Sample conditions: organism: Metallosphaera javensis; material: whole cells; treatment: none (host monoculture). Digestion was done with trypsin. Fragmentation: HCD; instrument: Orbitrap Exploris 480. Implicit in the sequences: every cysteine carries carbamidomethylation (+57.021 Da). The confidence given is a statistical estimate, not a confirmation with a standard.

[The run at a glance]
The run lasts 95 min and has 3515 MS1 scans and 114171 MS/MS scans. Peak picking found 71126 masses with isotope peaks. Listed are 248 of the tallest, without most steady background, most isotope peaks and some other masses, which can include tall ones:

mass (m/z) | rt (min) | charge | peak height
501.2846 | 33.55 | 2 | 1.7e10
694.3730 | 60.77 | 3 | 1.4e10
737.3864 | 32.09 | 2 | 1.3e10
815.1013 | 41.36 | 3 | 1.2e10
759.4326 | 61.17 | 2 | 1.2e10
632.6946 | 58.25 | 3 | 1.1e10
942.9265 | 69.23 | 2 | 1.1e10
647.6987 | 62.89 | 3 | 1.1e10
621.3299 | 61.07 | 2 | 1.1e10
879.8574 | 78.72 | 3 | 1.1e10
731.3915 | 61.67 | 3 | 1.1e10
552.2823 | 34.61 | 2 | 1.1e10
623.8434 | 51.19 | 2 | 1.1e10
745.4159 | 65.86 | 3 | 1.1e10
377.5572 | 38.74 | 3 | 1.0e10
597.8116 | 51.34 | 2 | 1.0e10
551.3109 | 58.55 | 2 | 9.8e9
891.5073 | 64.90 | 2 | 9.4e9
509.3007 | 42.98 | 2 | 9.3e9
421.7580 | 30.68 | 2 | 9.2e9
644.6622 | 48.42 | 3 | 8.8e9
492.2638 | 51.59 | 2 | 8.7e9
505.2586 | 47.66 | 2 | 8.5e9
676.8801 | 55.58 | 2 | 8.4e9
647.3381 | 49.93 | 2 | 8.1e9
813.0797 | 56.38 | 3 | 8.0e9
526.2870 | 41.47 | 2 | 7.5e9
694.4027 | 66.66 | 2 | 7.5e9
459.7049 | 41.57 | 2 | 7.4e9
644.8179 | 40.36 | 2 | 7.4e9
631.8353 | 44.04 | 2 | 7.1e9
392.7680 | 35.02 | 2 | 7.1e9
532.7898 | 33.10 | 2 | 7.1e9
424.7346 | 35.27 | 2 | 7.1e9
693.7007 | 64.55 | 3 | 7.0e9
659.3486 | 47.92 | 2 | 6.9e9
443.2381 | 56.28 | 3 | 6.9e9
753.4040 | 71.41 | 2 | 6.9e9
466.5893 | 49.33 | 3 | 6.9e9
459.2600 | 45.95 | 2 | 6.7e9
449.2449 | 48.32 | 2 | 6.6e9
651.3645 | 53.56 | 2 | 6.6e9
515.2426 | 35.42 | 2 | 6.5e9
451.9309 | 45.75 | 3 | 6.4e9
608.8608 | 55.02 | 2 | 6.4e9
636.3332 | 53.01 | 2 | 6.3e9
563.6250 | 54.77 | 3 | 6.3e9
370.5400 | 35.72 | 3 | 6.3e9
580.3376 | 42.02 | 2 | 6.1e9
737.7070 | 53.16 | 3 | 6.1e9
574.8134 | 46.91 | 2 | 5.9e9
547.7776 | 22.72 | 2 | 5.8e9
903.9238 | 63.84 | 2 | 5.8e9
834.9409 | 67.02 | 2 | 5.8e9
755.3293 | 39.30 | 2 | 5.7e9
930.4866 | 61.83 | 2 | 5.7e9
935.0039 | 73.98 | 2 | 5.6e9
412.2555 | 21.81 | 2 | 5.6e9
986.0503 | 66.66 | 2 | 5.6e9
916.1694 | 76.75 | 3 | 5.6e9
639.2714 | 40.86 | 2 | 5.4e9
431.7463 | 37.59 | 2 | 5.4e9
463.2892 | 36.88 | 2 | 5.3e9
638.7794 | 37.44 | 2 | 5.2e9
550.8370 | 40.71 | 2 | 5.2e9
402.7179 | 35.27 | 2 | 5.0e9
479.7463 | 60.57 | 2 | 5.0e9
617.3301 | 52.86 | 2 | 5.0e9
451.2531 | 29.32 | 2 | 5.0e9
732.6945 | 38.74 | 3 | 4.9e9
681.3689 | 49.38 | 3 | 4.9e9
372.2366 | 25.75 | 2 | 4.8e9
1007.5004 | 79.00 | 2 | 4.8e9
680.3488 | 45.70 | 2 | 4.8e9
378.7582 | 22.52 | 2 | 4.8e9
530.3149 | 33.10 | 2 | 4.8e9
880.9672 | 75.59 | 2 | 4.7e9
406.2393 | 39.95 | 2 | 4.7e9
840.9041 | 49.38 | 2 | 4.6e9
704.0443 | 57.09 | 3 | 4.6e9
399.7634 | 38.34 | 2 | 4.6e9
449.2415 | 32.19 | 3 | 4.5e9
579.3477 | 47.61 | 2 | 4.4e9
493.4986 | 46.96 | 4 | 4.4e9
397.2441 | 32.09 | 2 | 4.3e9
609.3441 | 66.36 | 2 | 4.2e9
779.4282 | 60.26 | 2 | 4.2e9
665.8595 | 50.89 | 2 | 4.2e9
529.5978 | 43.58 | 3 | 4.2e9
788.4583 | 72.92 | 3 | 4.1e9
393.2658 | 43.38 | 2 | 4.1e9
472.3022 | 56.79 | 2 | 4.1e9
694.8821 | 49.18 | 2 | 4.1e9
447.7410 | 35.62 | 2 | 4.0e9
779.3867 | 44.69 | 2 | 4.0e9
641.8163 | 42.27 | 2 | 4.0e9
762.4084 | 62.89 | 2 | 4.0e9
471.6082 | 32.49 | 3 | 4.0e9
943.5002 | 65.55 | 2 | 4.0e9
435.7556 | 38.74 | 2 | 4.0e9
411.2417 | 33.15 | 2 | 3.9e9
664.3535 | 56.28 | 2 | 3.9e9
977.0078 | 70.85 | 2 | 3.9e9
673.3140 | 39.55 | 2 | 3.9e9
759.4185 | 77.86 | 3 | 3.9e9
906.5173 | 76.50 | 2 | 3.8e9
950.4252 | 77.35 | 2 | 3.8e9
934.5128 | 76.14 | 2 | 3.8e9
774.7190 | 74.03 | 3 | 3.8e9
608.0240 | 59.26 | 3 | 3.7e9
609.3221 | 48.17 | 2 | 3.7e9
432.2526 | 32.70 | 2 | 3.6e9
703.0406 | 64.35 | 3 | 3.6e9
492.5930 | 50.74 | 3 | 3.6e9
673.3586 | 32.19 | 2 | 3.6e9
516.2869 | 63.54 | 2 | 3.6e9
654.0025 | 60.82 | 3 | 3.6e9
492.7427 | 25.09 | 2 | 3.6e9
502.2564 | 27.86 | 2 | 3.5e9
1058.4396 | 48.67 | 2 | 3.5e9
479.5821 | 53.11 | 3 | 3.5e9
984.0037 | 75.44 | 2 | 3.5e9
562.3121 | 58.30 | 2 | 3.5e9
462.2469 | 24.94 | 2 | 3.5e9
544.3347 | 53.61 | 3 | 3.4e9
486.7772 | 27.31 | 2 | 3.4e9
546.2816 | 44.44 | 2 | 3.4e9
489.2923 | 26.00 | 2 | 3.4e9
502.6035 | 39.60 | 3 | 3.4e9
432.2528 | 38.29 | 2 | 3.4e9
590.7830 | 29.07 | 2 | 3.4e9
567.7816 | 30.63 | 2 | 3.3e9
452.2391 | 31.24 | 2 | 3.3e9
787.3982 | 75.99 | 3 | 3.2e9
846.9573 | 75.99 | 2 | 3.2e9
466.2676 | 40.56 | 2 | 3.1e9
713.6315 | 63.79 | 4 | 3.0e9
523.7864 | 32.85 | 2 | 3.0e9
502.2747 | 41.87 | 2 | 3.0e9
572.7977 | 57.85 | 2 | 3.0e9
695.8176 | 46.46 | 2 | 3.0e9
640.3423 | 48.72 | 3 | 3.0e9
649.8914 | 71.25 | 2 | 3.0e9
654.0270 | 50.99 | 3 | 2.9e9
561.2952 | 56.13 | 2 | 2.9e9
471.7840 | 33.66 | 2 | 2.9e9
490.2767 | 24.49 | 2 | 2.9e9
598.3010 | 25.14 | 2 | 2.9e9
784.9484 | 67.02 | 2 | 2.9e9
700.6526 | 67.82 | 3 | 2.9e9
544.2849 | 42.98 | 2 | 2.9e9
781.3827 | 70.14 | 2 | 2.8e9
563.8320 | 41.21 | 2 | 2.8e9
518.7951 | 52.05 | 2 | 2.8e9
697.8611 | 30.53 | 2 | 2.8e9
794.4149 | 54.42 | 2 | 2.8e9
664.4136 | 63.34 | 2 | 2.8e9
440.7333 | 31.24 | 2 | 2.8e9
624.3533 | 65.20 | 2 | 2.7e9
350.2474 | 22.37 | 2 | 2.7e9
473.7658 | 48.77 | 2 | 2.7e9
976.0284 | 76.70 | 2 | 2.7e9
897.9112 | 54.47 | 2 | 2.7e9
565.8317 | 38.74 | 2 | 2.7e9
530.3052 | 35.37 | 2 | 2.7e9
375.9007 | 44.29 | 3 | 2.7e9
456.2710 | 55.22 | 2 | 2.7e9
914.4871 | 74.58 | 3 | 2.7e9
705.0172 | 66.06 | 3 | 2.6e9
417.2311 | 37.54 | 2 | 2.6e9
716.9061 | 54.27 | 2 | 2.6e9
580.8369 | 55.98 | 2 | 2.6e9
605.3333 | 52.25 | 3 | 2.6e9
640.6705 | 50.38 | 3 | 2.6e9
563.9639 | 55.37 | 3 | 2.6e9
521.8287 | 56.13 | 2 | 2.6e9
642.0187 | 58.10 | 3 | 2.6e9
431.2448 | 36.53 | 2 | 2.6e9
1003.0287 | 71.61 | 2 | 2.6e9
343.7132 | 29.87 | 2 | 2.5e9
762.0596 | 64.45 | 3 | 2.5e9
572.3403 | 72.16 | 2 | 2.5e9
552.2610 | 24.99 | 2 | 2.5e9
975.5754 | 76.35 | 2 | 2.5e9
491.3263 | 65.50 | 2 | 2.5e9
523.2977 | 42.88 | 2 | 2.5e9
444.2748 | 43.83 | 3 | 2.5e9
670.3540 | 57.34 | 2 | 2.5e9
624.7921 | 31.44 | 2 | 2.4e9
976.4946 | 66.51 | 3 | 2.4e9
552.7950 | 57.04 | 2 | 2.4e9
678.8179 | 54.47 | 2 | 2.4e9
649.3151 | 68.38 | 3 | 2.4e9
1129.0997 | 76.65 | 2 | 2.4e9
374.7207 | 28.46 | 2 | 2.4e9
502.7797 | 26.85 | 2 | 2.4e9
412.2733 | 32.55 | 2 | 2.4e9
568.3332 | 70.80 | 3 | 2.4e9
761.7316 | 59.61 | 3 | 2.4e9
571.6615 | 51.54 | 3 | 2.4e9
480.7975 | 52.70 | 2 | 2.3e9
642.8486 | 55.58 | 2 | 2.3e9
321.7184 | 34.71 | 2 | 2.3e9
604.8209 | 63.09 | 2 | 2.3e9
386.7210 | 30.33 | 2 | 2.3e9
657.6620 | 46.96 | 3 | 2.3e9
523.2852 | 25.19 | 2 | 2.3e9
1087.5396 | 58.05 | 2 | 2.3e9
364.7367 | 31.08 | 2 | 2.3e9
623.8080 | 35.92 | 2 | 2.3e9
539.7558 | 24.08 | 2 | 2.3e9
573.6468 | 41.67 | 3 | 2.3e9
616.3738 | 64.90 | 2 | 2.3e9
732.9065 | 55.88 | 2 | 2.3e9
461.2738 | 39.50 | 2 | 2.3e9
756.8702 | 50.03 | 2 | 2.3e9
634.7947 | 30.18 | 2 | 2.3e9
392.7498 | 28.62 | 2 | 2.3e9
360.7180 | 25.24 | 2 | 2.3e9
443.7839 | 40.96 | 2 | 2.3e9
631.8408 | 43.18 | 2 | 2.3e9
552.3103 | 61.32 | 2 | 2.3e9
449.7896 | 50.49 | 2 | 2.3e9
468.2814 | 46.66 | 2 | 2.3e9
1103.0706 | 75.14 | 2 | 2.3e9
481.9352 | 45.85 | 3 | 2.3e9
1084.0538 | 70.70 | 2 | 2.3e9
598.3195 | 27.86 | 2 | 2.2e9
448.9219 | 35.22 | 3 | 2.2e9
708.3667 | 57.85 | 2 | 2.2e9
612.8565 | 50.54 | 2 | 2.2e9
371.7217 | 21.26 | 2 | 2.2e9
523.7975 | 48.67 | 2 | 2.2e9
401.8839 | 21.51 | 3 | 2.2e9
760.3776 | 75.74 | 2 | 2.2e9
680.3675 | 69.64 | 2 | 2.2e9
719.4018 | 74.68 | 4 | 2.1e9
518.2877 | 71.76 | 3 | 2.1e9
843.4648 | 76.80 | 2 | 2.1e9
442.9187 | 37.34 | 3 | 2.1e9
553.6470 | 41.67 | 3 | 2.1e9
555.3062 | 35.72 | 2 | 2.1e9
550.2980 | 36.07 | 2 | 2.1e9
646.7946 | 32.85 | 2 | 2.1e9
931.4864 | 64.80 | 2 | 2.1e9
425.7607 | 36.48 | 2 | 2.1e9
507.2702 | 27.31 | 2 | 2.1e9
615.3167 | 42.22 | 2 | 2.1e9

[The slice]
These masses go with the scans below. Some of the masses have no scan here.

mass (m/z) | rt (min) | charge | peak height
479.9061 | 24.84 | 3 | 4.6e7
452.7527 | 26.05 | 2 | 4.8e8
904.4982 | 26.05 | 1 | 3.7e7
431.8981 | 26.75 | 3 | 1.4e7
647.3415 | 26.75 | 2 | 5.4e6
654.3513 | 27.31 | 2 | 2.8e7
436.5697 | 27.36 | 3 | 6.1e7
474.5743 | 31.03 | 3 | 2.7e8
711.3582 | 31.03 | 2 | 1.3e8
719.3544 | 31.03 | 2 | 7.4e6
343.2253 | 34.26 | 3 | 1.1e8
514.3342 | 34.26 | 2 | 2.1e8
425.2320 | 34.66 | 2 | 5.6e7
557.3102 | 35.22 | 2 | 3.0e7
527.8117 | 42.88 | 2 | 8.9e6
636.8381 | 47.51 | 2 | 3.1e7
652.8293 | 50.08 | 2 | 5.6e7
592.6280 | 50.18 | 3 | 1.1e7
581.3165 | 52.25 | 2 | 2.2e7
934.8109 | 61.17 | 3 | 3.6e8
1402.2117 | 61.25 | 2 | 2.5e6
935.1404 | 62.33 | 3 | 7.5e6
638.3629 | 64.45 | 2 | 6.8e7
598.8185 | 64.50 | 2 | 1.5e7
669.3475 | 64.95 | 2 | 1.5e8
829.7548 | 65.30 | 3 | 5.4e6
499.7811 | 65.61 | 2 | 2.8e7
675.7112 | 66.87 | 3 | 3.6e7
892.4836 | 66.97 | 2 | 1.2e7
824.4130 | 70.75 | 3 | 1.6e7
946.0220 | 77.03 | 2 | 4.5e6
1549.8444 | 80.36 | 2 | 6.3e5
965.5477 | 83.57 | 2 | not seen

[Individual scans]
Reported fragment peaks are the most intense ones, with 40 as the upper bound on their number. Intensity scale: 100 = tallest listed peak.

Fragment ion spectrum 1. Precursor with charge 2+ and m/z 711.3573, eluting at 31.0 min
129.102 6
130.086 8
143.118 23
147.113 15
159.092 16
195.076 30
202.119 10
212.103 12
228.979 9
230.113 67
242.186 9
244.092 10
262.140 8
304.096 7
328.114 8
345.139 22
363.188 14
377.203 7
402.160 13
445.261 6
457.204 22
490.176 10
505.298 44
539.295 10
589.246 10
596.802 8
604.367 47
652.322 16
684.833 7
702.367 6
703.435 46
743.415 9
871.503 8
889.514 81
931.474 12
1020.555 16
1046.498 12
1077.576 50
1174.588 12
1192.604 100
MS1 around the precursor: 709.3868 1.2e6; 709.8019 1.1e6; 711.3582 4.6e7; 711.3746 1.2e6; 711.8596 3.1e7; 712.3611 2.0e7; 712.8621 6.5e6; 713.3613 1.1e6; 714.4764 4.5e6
Likeliest peptide: TQDGMWVVK(+14.02)TDK
How sure: fairly confident
Fragment matches:
y1-H2O	129.102
y1-NH3	130.086
y1	147.113
Imm-W	159.092
a2	202.119
b2-H2O	212.103
b2	230.113
internal VK(+14.02)	242.186
internal QD	244.092
y2	262.140
internal DGM	304.096
b3-NH3	328.114
b3	345.139
y3	363.188
b4	402.160
y7 2+	445.261
internal DGMW	490.176
y4	505.298
y9 2+	539.295
y10 2+	596.802
y5	604.367
y11-NH3 2+	652.322
y6	703.435
y7-H2O	871.503
y7	889.514
y8	1020.555
y9	1077.576
y10-H2O	1174.588
y10	1192.604

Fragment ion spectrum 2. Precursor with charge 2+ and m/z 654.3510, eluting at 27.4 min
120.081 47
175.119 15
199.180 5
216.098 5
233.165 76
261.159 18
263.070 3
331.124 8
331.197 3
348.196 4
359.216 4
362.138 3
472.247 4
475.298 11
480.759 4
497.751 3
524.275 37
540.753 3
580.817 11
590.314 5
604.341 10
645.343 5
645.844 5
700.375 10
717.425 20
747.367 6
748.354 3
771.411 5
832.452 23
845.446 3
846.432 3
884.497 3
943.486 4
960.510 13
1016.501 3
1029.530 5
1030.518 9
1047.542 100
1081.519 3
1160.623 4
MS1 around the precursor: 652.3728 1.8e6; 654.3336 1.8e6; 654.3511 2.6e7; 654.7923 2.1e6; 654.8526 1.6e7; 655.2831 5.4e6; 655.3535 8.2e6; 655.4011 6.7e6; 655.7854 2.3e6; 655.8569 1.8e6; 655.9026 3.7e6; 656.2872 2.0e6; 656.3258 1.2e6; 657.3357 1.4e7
Likeliest peptide: FLSQDLESAK(+14.02)R
How sure: fairly confident
Fragment matches:
Imm-F	120.081
y1	175.119
internal SQ	216.098
a2	233.165
b2	261.159
internal SQD	331.124
y6 2+	359.216
y8-NH3 2+	472.247
y4	475.298
y8 2+	480.759
y9 2+	524.275
y10 2+	580.817
y5	604.341
parent-H2O 2+	645.343
parent-NH3 2+	645.844
y6	717.425
y7	832.452
y8-NH3	943.486
y8	960.510
y9-H2O	1029.530
y9-NH3	1030.518
y9	1047.542
y10	1160.623

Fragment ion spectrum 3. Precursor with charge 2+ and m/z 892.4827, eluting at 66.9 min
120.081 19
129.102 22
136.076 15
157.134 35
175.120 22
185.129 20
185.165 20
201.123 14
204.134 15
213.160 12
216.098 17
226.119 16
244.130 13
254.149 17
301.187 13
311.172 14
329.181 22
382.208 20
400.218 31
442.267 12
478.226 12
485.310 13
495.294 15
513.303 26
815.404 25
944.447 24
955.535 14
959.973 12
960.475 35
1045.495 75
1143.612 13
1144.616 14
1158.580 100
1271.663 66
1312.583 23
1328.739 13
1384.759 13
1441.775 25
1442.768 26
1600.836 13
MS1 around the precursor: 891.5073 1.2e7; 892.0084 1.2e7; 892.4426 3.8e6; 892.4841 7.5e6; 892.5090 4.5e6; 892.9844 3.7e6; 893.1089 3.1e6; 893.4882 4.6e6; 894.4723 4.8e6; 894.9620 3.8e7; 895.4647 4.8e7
Likeliest peptide: AISAGLIITEYTYVNR
How sure: confident
Fragment matches:
Imm-Y	136.076
a2	157.134
y1	175.120
b2	185.129
internal IS	201.123
internal SAG	216.098
b3-H2O	254.149
internal ISAG	329.181
b5-H2O	382.208
b5	400.218
internal TYVN	478.226
a6	485.310
b6-H2O	495.294
b6	513.303
y6	815.404
y7	944.447
y8	1045.495
y9	1158.580
y10	1271.663
y11	1384.759
y12	1441.775
y12 isotope	1442.768

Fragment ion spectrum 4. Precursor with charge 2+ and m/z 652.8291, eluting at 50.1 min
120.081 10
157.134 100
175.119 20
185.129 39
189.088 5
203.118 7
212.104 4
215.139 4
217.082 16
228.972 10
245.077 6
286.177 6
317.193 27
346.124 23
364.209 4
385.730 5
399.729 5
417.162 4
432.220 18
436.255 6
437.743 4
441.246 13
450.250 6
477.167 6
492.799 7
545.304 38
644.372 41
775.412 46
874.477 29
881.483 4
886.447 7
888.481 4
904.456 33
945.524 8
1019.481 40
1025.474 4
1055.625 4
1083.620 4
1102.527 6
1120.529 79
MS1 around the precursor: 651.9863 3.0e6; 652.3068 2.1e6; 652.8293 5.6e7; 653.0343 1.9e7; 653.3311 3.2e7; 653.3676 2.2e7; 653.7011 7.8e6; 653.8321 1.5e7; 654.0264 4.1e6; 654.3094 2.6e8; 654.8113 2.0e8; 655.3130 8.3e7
Likeliest peptide: AITDEMVIDAAR
How sure: confident
Fragment matches:
a2	157.134
y1	175.119
b2	185.129
internal TD-CO	189.088
internal IT	215.139
internal TD	217.082
internal DE	245.077
b3	286.177
y3	317.193
internal TDE	346.124
y4	432.220
internal TDEM	477.167
y5	545.304
y6	644.372
y7	775.412
y8-H2O	886.447
y8	904.456
y9	1019.481
y10-H2O	1102.527
y10	1120.529

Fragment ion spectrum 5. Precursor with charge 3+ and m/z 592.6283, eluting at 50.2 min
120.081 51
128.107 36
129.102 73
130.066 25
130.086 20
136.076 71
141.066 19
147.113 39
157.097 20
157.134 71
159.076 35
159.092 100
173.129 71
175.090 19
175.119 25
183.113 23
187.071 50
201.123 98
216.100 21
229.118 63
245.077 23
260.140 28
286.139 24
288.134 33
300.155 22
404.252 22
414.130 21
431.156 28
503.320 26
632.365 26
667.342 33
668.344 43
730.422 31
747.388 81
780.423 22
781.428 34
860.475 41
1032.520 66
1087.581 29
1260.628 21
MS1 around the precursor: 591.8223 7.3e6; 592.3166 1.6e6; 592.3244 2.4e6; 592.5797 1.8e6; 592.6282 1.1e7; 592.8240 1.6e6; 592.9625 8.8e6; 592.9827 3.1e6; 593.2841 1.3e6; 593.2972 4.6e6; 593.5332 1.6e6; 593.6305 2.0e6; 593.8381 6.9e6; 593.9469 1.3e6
Likeliest peptide: VTWEDIGDLDEVKEK
How sure: fairly confident
Fragment matches:
y1-H2O	129.102
y2-NH3 2+	130.066
y1-NH3	130.086
y1	147.113
Imm-W	159.092
a2	173.129
b2-H2O	183.113
b2	201.123
internal DI	229.118
internal ED	245.077
internal TW-CO	260.140
internal DIG	286.139
internal TW	288.134
y3	404.252
internal WED	431.156
y4	503.320
y5	632.365
y6	747.388
y7	860.475
y9	1032.520
y11	1260.628

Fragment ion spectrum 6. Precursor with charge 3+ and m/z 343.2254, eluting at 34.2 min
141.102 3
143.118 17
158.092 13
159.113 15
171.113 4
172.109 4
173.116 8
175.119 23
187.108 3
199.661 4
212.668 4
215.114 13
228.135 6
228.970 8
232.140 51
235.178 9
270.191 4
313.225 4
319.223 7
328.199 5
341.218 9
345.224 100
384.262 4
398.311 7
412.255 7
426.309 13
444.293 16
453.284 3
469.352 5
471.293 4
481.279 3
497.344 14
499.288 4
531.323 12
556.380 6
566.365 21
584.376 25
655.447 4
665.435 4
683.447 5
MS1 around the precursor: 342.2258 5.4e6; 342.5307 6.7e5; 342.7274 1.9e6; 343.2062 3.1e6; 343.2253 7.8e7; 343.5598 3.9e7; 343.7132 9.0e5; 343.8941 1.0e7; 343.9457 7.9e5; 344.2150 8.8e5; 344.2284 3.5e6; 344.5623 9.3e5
Likeliest peptide: VK(+14.02)ALASVLGR
How sure: fairly confident
Fragment matches:
internal LG-CO	143.118
y1-NH3	158.092
internal SV-CO	159.113
internal LG	171.113
y3 2+	173.116
y1	175.119
internal SV	187.108
y2-NH3	215.114
y2	232.140
b3	313.225
y3-NH3	328.199
y3	345.224
a4	398.311
b4	426.309
y4	444.293
a5	469.352
b5	497.344
y5	531.323
a6	556.380
b6-H2O	566.365
b6	584.376
a7	655.447
b7-H2O	665.435
b7	683.447

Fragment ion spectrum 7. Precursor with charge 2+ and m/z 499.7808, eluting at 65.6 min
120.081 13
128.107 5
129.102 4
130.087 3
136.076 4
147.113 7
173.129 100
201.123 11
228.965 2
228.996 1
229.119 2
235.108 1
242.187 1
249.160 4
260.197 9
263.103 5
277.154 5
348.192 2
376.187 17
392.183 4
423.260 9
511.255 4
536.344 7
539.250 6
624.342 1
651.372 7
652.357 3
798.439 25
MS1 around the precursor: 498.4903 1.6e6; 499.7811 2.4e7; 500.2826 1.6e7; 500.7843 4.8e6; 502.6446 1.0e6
Likeliest peptide: SIFDIYLK
How sure: confident
Fragment matches:
Imm-F	120.081
y1-H2O	129.102
y1-NH3	130.087
Imm-Y	136.076
y1	147.113
a2	173.129
b2	201.123
internal DI	229.119
internal FD-CO	235.108
y2-H2O	242.187
internal IY-CO	249.160
y2	260.197
internal FD	263.103
internal IY	277.154
b3	348.192
internal IFD	376.187
internal DIY	392.183
y3	423.260
y4	536.344
internal FDIY	539.250
y5	651.372
y6	798.439

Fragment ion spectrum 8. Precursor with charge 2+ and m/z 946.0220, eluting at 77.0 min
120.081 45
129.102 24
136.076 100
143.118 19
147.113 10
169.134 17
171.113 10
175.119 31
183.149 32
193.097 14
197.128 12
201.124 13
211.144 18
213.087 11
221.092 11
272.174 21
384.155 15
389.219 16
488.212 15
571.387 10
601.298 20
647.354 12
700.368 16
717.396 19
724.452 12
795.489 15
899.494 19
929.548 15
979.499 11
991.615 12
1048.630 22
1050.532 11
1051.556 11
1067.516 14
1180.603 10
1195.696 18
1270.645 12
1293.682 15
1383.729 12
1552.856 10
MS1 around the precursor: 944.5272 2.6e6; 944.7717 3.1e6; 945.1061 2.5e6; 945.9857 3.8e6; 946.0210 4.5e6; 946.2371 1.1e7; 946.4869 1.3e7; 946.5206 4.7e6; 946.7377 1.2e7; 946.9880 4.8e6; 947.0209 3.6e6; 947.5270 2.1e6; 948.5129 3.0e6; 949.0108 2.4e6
Likeliest peptide: GLIQSVLITGDFFVEPR
How sure: fairly confident
Fragment matches:
Imm-F	120.081
a2	143.118
b2	171.113
y1	175.119
y2	272.174
y5	647.354
y9	1067.516
y10	1180.603
y11	1293.682

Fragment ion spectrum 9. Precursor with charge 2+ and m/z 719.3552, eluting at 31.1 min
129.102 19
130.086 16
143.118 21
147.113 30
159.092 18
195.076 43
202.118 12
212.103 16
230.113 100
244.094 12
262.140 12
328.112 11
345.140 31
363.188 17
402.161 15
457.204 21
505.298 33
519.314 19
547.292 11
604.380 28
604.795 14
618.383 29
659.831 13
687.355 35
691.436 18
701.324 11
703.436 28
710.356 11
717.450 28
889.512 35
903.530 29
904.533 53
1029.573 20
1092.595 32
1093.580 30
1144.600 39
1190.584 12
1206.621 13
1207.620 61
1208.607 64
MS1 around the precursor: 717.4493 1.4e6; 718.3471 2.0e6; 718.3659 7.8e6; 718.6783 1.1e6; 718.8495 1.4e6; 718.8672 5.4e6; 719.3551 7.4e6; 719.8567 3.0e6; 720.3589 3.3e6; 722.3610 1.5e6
Against scan 1, this peptide measures about 16.00 Da heavier. Shared peaks include scan 1's b3, b4, y1, y2, y3, y4, y6 and y7. Moved by the same mass, divided by the ion's charge: that scan's y9 to 1093.580, y9 2+ to 547.292, y10 to 1208.607, y10 2+ to 604.795.
Likeliest peptide: TQDGM(+15.99)WVVK(+14.02)TDK
How sure: fairly confident
Fragment matches:
y1-H2O	129.102
y1-NH3	130.086
y1	147.113
Imm-W	159.092
a2	202.118
b2-H2O	212.103
b2	230.113
internal QD	244.094
y2	262.140
b3-NH3	328.112
b3	345.140
y3	363.188
b4	402.161
y4	505.298
y9 2+	547.292
y10 2+	604.795
y11-H2O 2+	659.831
parent-CH4SO 2+	687.355
y6	703.436
parent-H2O 2+	710.356
y7	889.512
y9-CH4SO	1029.573
y9	1093.580
y10-CH4SO	1144.600
y10-H2O	1190.584
y10	1208.607

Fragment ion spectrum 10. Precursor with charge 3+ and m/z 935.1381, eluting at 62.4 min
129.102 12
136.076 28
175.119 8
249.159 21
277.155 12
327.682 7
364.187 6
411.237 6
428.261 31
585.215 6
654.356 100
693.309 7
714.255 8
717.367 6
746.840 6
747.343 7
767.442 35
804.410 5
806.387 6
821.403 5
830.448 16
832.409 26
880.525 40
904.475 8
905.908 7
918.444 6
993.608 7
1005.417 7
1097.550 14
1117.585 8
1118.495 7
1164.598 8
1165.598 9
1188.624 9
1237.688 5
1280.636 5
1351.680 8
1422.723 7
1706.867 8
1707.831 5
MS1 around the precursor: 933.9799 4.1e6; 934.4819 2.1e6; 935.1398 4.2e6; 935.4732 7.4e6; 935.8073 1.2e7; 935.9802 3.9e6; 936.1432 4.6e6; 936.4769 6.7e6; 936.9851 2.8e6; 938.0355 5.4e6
Likeliest peptide: LYSAEEIKYPGGQ(+0.98)EDEILLPEPGVR
How sure: fairly confident
Fragment matches:
Imm-Y	136.076
y1	175.119
a2	249.159
b2	277.155
y6 2+	327.682
b3	364.187
y4-NH3	411.237
y4	428.261
internal PGGQ(+0.98)ED	585.215
y6	654.356
b6	693.309
y7	767.442
b7	806.387
y8	880.525
b16 2+	905.908
y9	993.608
b9	1097.550
y11	1237.688
y16	1706.867

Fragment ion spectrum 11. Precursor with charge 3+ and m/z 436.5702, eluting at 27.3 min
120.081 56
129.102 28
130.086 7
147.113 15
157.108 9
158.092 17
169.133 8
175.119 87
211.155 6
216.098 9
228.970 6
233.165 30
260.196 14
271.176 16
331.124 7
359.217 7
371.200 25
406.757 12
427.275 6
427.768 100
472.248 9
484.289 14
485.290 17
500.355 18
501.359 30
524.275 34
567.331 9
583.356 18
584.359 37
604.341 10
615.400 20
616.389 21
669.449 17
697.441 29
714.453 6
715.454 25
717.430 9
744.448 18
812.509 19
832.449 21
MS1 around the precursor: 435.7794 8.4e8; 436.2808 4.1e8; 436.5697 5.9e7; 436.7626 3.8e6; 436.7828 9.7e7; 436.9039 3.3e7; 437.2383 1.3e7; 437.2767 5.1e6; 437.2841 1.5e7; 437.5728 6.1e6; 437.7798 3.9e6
The same neutral mass as scan 2, at another charge and at about the same time. Recurring here: scan 2's y1, y5, y6, y6 2+, y7 and y9 2+.
Likeliest peptide: FLSQDLESAK(+14.02)R
How sure: leaning
Competing matches: FLSQDLE(+14.02)SAKR (doubtful)
Fragment matches, taking the likeliest candidate:
Imm-F	120.081
y1-H2O	157.108
y1-NH3	158.092
y1	175.119
a2	233.165
internal SQD	331.124
y6 2+	359.217
y8-NH3 2+	472.248
y9 2+	524.275
y5	604.341
y6	717.430
y7	832.449

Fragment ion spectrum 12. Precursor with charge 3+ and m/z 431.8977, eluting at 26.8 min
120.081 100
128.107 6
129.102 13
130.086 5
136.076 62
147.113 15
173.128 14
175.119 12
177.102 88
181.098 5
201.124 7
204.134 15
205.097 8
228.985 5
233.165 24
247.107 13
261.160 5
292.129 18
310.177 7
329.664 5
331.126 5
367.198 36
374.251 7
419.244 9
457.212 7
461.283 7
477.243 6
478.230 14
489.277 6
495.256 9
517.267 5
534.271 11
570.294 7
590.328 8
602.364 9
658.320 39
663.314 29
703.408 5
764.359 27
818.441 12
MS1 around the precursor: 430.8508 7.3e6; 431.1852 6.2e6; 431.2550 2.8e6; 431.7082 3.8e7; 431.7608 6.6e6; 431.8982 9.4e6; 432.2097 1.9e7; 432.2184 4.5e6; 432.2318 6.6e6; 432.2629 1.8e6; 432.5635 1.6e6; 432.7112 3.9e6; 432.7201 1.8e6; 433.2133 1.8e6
Compared with scan 2, this peptide measures about 14.02 Da lighter. The peaks in common include scan 2's b2 and y1. Moved by the same mass, divided by the ion's charge: that scan's y4 to 461.283, y5 to 590.328, y6 to 703.408, y7 to 818.441, y9 2+ to 517.267.
Likeliest peptide: FLSQDLESAKR
How sure: confident
Fragment matches:
Imm-F	120.081
y1	175.119
a2	233.165
b2	261.160
internal SQD	331.126
y3	374.251
y4	461.283
y9 2+	517.267
y5	590.328
y6	703.408
y7	818.441

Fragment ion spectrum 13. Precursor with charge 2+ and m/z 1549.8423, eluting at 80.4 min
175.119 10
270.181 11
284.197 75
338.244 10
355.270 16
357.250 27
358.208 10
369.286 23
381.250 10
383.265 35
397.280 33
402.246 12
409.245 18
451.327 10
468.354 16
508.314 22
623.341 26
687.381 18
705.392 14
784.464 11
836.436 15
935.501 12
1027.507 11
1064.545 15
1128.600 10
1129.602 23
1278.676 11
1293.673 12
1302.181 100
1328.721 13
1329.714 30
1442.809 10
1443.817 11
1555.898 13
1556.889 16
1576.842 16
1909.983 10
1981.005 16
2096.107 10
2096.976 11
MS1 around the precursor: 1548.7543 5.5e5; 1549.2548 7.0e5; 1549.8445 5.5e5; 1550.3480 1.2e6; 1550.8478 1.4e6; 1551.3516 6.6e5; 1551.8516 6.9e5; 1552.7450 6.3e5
Likeliest peptide: no confident match

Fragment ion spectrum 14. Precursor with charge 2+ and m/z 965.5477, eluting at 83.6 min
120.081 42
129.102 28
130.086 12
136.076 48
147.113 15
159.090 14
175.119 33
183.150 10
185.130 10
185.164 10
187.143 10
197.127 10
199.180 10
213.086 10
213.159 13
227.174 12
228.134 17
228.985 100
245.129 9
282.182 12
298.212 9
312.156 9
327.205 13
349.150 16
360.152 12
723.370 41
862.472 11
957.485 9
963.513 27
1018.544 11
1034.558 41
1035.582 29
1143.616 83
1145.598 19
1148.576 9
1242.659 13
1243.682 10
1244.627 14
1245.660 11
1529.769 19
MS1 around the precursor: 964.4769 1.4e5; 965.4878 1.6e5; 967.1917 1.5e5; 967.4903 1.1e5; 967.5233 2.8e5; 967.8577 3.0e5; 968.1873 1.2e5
Likeliest peptide: no peptide assigned

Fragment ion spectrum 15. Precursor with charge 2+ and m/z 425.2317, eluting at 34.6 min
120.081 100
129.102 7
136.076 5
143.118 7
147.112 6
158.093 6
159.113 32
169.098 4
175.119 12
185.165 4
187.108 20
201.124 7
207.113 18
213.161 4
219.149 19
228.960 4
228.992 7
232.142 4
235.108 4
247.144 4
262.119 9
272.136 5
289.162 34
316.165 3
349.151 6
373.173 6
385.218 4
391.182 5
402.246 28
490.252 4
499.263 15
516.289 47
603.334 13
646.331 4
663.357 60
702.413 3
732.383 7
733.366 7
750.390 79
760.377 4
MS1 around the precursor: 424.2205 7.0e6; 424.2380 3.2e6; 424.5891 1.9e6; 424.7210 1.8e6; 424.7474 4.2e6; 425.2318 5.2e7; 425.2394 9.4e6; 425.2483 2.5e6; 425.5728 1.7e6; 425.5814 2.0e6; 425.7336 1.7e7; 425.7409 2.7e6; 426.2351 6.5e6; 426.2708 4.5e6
Likeliest peptide: VSFNLGGR
How sure: confident
Fragment matches:
Imm-F	120.081
y1-NH3	158.093
a2	159.113
b2-H2O	169.098
y1	175.119
b2	187.108
internal SF-CO	207.113
y2	232.142
internal SF	235.108
internal FN	262.119
y3-NH3	272.136
y3	289.162
b3-H2O	316.165
internal SFN	349.151
y4-NH3	385.218
y4	402.246
y5-NH3	499.263
y5	516.289
y6-NH3	646.331
y6	663.357
y7-H2O	732.383
y7-NH3	733.366
y7	750.390

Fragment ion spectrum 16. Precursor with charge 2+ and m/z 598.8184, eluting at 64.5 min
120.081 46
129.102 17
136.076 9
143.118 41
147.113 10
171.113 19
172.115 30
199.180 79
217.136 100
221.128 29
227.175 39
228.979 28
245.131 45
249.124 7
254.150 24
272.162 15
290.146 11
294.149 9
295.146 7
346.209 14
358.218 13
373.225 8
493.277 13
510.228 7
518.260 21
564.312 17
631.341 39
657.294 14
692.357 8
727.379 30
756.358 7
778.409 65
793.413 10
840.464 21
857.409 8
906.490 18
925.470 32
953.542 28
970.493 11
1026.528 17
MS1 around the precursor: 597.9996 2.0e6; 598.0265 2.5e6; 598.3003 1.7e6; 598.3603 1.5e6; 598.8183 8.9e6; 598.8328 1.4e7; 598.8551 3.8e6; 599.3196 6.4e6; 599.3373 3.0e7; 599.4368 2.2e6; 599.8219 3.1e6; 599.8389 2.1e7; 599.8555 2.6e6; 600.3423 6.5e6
Likeliest peptide: GLTFFIVERD
How sure: confident
Fragment matches:
Imm-F	120.081
a2	143.118
b2	171.113
b3-H2O	254.150
b3	272.162
y2	290.146
y4	518.260
y5	631.341
y6	778.409
y7	925.470
y8	1026.528

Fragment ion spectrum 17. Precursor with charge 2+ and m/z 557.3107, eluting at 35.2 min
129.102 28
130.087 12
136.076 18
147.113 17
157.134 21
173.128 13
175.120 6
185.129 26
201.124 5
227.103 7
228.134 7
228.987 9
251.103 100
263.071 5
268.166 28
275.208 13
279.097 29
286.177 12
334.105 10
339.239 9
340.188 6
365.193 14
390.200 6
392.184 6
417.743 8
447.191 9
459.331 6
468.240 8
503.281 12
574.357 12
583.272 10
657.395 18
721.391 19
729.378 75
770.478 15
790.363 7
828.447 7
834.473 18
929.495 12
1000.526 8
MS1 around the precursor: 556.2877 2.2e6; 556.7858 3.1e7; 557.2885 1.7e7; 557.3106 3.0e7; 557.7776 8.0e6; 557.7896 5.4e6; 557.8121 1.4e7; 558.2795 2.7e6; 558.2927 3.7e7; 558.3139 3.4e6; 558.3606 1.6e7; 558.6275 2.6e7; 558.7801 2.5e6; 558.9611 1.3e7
Likeliest peptide: IATVPELQDK
How sure: confident
Fragment matches:
y1-H2O	129.102
y1-NH3	130.087
y1	147.113
a2	157.134
internal TV-CO	173.128
b2	185.129
internal TV	201.124
internal PE	227.103
b3-H2O	268.166
b3	286.177
internal PEL	340.188
y6 2+	365.193
y3	390.200
y4	503.281
internal PELQD	583.272
y6	729.378
y7	828.447
b8-H2O	834.473
y8	929.495
y9	1000.526

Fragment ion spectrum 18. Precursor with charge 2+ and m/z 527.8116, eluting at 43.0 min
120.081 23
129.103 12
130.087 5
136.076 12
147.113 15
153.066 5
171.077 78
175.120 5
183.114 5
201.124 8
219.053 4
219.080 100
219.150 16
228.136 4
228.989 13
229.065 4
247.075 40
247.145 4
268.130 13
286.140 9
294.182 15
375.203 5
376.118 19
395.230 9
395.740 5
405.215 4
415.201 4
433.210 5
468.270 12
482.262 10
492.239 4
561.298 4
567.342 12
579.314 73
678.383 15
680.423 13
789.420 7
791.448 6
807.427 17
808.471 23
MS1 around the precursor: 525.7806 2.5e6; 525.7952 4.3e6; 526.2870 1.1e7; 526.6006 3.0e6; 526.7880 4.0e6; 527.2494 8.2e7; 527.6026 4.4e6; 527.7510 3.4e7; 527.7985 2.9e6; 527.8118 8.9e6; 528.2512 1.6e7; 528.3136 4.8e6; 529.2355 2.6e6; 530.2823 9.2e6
Likeliest peptide: FVQLVHVGR
How sure: confident
Fragment matches:
Imm-F	120.081
y1	175.120
a2	219.150
b2	247.145
b3	375.203
y4	468.270
y5	567.342
y6	680.423
y7-NH3	791.448
y7	808.471

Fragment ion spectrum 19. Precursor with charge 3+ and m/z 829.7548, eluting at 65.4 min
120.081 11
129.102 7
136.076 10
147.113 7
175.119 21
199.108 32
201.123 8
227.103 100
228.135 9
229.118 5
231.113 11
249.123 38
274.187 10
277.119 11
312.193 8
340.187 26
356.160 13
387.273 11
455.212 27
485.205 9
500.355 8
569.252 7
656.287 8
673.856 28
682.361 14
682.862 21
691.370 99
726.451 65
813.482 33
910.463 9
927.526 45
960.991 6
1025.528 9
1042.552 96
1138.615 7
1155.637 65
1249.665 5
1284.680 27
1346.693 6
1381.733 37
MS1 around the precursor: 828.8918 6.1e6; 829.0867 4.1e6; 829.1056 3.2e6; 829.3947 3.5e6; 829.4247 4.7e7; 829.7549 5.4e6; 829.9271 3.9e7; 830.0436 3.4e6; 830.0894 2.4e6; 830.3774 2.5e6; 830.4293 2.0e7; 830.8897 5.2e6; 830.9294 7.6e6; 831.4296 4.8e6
Likeliest peptide: DLLSHTASTVLYM(+15.99)GKNGMGLYAK selected as M+1
How sure: fairly confident
Fragment matches:
y1-H2O	129.102
Imm-Y	136.076
y1	147.113
a2	201.123
b2	229.118
y6	682.361
y17 2+	910.463
y18 2+	960.991
b10	1025.528
b11	1138.615

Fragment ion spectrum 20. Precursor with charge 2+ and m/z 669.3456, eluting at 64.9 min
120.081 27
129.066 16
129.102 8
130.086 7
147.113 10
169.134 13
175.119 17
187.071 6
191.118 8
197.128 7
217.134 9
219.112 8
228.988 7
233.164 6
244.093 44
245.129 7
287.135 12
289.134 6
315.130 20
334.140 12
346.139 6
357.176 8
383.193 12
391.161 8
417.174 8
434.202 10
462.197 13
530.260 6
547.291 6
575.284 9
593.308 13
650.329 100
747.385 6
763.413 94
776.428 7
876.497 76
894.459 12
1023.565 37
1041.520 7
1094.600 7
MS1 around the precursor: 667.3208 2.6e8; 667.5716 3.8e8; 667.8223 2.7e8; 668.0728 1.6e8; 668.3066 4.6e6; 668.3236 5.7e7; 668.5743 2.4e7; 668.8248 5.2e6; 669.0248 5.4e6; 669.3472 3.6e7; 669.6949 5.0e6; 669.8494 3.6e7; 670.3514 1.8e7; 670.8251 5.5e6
Likeliest peptide: GADAFLIGSSLMR
How sure: confident
Fragment matches:
Imm-F	120.081
b2	129.066
y1	175.119
internal AD	187.071
internal AF-CO	191.118
internal AF	219.112
b3	244.093
a4	287.135
y2-NH3	289.134
b4	315.130
internal DAF	334.140
a5	434.202
b5	462.197
a6	547.291
b6	575.284
y5	593.308
y6	650.329
y7	763.413
y8	876.497
y9	1023.565
y10	1094.600

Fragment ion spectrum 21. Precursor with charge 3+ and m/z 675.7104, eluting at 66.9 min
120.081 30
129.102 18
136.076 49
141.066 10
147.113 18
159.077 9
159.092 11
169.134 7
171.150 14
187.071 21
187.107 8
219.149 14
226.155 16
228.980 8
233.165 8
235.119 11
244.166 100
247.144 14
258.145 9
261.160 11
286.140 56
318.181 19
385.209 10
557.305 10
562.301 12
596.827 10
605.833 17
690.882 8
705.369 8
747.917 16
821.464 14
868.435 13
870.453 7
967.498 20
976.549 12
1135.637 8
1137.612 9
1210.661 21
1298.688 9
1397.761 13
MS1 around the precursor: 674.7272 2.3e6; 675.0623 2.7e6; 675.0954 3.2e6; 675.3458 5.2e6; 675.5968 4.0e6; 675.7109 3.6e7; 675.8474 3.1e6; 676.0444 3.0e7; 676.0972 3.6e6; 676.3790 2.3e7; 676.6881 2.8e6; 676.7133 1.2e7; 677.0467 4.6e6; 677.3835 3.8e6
Likeliest peptide: ADVVFLGLPHGVSLNYVPK
How sure: confident
Fragment matches:
Imm-F	120.081
y1-H2O	129.102
Imm-Y	136.076
y1	147.113
a2	159.077
b2	187.071
internal VS	187.107
internal VF-CO	219.149
y2-H2O	226.155
internal FL-CO	233.165
internal PH	235.119
y2	244.166
internal VF	247.144
a3	258.145
internal FL	261.160
b3	286.140
internal FLG	318.181
b4	385.209
y10 2+	557.305
y11-H2O 2+	596.827
y11 2+	605.833
y13 2+	690.882
y9	976.549
y11	1210.661

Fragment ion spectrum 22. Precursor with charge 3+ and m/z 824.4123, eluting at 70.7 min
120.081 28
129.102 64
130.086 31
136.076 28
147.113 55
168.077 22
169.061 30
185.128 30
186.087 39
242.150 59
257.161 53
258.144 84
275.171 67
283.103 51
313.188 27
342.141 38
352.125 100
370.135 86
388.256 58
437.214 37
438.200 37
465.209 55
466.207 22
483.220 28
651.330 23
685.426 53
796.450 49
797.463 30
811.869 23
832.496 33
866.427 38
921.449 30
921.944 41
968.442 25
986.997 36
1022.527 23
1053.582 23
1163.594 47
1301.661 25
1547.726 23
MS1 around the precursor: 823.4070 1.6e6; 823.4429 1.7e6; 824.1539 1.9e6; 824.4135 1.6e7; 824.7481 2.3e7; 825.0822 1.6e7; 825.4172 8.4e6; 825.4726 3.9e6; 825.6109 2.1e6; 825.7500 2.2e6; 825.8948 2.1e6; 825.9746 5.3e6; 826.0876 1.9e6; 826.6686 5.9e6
Likeliest peptide: DLLSHTASTVLYMGKN(+0.98)GMGLYAK
How sure: doubtful
Competing matches: IIDETQNVKLEEQLGGAENDQK (doubtful)
Fragment matches, taking the likeliest candidate:
y1-H2O	129.102
y1-NH3	130.086
Imm-Y	136.076
y1	147.113
b12 2+	651.330
b12	1301.661

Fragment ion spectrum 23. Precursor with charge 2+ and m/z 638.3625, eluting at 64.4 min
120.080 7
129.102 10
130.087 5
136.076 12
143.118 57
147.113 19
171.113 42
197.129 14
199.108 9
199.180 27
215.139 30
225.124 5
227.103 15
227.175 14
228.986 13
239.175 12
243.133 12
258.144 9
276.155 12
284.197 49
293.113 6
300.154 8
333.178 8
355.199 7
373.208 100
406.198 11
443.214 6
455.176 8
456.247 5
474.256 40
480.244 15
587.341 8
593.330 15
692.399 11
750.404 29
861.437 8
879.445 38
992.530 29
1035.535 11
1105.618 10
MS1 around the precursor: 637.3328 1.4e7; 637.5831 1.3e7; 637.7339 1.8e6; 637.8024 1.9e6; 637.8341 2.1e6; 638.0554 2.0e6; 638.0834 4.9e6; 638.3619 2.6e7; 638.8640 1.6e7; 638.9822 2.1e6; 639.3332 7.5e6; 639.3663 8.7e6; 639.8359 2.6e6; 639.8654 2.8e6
Likeliest peptide: GLLLEYLTPEK
How sure: confident
Fragment matches:
y1-H2O	129.102
y1-NH3	130.087
Imm-Y	136.076
a2	143.118
y1	147.113
b2	171.113
internal LT-H2O	197.129
internal TP	199.108
internal LL-CO	199.180
internal LT	215.139
internal LE-H2O	225.124
internal PE	227.103
internal LL	227.175
internal LE	243.133
y2-H2O	258.144
y2	276.155
b3	284.197
internal EY	293.113
y3-H2O	355.199
y3	373.208
internal LEY	406.198
y4-H2O	456.247
y4	474.256
y5	587.341
y6	750.404
y7-H2O	861.437
y7	879.445
y8	992.530
y9	1105.618

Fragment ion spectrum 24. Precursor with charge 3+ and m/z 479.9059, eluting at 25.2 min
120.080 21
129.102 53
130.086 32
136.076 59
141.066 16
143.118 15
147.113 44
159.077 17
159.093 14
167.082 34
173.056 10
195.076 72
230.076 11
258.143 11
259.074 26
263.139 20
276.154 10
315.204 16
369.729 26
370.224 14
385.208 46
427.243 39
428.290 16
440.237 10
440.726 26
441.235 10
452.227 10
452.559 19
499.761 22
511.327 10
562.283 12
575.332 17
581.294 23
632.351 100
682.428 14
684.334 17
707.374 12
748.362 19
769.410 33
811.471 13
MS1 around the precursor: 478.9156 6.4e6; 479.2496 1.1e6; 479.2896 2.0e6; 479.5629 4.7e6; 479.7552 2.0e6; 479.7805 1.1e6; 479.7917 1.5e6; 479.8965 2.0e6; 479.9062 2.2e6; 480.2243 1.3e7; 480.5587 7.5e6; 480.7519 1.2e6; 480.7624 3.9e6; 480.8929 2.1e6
Likeliest peptide: unassigned

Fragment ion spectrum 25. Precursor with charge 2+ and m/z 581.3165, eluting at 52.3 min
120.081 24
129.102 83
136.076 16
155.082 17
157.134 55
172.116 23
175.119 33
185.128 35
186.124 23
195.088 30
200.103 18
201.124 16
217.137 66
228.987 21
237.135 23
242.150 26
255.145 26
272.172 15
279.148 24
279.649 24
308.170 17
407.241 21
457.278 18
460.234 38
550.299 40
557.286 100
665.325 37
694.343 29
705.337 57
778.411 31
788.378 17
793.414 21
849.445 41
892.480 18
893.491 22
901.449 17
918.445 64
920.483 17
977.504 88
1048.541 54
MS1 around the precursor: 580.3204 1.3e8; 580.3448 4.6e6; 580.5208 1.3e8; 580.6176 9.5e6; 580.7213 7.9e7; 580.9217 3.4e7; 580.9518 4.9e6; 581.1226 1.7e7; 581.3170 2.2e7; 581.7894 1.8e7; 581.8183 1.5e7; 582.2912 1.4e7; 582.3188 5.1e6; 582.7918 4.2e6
Likeliest peptide: IAGAALDVFER
How sure: confident
Fragment matches:
Imm-F	120.081
a2	157.134
y1	175.119
b2	185.128
internal AGA	200.103
b3	242.150
y4	550.299
y5	665.325
y6	778.411
y7	849.445
y8	920.483
y9	977.504
y10	1048.541
Further peaks fit a co-eluting peptide: KGGTIEDSILVHGLVLDKEVVHPGMPR/5 at m/z 580.12, with b2 186.124, y2 272.172, b5 457.278, y4 460.234, y5 557.286, y6 694.343, b8 788.378, y7 793.414, y8 892.480

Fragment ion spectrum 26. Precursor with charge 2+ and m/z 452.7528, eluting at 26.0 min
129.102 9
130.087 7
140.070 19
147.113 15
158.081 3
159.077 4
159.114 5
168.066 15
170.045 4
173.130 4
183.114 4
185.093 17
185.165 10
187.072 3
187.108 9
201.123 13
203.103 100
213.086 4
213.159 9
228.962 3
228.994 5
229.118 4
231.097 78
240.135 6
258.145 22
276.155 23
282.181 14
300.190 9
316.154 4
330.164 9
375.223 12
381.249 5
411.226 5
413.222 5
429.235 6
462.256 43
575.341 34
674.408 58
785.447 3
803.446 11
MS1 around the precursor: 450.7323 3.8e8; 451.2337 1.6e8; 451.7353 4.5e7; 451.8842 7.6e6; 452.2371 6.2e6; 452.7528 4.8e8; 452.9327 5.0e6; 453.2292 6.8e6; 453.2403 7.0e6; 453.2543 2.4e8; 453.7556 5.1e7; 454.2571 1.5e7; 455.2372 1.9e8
Likeliest peptide: TEVISVEK
How sure: confident
Fragment matches:
y1-H2O	129.102
y1-NH3	130.087
y1	147.113
internal SV-CO	159.114
internal IS-CO	173.130
internal IS-H2O	183.114
internal VI-CO	185.165
internal SV	187.108
internal IS	201.123
a2	203.103
b2-H2O	213.086
internal VI	213.159
internal EV	229.118
b2	231.097
y2-H2O	258.145
y2	276.155
internal VIS-H2O	282.181
internal VIS	300.190
b3	330.164
y3	375.223
internal EVIS	429.235
y4	462.256
y5	575.341
y6	674.408
y7-H2O	785.447
y7	803.446

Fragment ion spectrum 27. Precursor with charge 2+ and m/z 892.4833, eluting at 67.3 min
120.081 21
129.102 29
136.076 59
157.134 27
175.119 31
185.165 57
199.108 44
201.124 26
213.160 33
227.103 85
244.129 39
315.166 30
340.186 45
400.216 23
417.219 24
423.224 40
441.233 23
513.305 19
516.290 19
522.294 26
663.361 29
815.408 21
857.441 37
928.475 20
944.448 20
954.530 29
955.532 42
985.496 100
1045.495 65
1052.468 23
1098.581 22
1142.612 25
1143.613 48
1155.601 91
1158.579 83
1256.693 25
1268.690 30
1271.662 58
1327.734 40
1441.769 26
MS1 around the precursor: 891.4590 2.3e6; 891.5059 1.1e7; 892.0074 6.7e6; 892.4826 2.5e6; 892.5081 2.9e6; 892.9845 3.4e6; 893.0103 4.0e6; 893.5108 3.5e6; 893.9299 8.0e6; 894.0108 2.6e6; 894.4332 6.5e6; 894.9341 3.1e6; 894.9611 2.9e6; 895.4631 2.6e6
Same precursor as scan 3 and at about the same time. Recurring here: that scan's b6, y1, y6, y7, y8, y9, y10 and y12.
Likeliest peptide: AISAGLIITEYTYVNR
How sure: confident
Fragment matches:
Imm-Y	136.076
a2	157.134
y1	175.119
b5	400.216
b6	513.305
y6	815.408
y7	944.448
y8	1045.495
y9	1158.579
y10	1271.662
y12	1441.769

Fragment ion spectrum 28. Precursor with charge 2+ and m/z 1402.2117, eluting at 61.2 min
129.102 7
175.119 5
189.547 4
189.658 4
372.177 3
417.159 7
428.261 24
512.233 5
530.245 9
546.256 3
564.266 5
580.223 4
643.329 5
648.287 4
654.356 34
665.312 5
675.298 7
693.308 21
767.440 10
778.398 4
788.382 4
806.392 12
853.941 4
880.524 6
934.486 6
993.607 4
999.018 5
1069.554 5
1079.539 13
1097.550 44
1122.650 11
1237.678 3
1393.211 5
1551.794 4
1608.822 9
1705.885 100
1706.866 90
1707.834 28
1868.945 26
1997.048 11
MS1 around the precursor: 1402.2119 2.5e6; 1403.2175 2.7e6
Likeliest peptide: LYSAEEIKYPGGQEDEILLPEPGVR selected as M+1
How sure: confident
Fragment matches:
y1	175.119
internal EEI	372.177
internal SAEE	417.159
y4	428.261
b5-H2O	546.256
b5	564.266
y6	654.356
a6	665.312
b6-H2O	675.298
b6	693.308
y7	767.440
a7	778.398
b7-H2O	788.382
b7	806.392
y8	880.524
b8	934.486
y9	993.607
y18 2+	999.018
a9	1069.554
b9-H2O	1079.539
b9	1097.550
y10	1122.650
y11	1237.678
parent-NH3 2+	1393.211
y14	1551.794
y15	1608.822
y16	1705.885
y17	1868.945
y18	1997.048

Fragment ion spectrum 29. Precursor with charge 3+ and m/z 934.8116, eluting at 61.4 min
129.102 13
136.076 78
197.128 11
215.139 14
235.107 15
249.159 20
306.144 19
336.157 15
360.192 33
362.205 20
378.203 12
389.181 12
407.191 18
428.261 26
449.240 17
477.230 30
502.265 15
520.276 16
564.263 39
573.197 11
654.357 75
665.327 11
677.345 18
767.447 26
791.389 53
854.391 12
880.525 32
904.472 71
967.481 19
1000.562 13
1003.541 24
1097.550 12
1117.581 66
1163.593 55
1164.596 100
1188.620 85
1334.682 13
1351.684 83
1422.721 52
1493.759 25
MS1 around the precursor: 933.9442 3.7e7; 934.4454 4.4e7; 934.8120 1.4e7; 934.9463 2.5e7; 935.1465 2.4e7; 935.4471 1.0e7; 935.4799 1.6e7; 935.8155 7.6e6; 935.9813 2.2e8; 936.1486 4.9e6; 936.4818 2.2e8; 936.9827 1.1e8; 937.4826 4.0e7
Against scan 10, the neutral mass is about 0.98 Da lighter. The peaks in common include scan 10's b9, y4, y6, y7 and y8.
Likeliest peptide: LYSAEEIKYPGGQEDEILLPEPGVR
How sure: fairly confident
Fragment matches:
Imm-Y	136.076
a2	249.159
y4	428.261
b5	564.263
y6	654.357
y7	767.447
y8	880.525
b9	1097.550

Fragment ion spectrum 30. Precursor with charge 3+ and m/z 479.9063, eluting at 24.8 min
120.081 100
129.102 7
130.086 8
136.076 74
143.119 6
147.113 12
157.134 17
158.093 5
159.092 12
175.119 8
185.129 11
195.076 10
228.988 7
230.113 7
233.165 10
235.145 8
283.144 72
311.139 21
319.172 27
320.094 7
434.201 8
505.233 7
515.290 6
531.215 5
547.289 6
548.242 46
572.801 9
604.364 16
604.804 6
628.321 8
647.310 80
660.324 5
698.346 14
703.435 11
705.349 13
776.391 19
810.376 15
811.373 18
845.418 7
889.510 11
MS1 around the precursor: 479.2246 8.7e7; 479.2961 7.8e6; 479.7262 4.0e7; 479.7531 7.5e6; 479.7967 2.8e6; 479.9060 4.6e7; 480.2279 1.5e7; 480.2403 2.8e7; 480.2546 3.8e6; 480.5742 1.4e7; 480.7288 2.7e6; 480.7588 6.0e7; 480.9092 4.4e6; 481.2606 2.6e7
Likeliest peptide: TQDGM(+15.99)WVVK(+14.02)TDK
How sure: doubtful
Competing matches: TQDGM(+15.99)WVVKTD(+14.02)K (doubtful)
Fragment matches, taking the likeliest candidate:
y1-H2O	129.102
y1-NH3	130.086
y1	147.113
Imm-W	159.092
b2	230.113
y9-CH4SO 2+	515.290
y9 2+	547.289
y10-CH4SO 2+	572.801
y5	604.364
y10 2+	604.804
y11-NH3 2+	660.324
y6	703.435
y7	889.510

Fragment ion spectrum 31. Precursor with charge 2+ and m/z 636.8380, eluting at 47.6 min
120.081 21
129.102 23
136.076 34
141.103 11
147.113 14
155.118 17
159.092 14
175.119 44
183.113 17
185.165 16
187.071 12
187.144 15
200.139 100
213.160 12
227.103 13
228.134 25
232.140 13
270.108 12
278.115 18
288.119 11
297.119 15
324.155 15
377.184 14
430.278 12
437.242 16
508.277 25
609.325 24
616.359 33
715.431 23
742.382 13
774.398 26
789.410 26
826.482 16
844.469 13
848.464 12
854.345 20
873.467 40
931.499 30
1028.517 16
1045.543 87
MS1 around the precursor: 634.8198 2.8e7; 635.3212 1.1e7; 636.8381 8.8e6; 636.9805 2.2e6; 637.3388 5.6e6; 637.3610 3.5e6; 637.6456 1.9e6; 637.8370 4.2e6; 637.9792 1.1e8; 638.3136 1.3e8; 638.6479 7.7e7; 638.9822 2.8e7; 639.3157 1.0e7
Likeliest peptide: NLNSEVWVVGR
How sure: confident
Fragment matches:
Imm-W	159.092
y1	175.119
a2	200.139
b2	228.134
y2	232.140
y4	430.278
y5	616.359
y6	715.431
y7	844.469
y8	931.499
y9-NH3	1028.517
y9	1045.543

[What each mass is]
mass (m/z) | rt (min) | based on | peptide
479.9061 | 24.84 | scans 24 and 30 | TQDGM(+15.99)WVVK(+14.02)TDK (only a guess)
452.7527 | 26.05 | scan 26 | TEVISVEK
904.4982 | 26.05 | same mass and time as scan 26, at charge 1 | TEVISVEK
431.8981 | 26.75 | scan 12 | FLSQDLESAKR
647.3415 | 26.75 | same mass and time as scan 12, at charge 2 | FLSQDLESAKR
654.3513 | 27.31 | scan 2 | FLSQDLESAK(+14.02)R
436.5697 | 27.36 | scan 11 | FLSQDLESAK(+14.02)R (site uncertain)
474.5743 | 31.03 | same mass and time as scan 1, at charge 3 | TQDGMWVVK(+14.02)TDK
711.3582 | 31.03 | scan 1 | TQDGMWVVK(+14.02)TDK
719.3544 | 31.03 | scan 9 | TQDGM(+15.99)WVVK(+14.02)TDK
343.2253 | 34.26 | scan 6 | VK(+14.02)ALASVLGR
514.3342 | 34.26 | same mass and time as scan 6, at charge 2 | VK(+14.02)ALASVLGR
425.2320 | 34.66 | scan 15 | VSFNLGGR
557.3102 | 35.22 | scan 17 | IATVPELQDK
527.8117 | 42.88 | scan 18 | FVQLVHVGR
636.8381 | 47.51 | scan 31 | NLNSEVWVVGR
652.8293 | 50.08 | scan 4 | AITDEMVIDAAR
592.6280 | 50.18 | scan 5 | VTWEDIGDLDEVKEK
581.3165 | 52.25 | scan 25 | IAGAALDVFER
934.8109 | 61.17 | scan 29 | LYSAEEIKYPGGQEDEILLPEPGVR
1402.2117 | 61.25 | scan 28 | LYSAEEIKYPGGQEDEILLPEPGVR selected as M+1
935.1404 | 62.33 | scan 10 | LYSAEEIKYPGGQ(+0.98)EDEILLPEPGVR
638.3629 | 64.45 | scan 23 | GLLLEYLTPEK
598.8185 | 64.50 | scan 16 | GLTFFIVERD
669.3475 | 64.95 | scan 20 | GADAFLIGSSLMR
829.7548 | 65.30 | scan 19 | DLLSHTASTVLYM(+15.99)GKNGMGLYAK selected as M+1
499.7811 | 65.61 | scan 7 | SIFDIYLK
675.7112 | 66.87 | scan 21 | ADVVFLGLPHGVSLNYVPK
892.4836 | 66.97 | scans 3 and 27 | AISAGLIITEYTYVNR
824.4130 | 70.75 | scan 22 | DLLSHTASTVLYMGKN(+0.98)GMGLYAK (only a guess)
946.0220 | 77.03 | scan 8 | GLIQSVLITGDFFVEPR
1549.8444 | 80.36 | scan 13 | unlabelled
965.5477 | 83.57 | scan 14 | unlabelled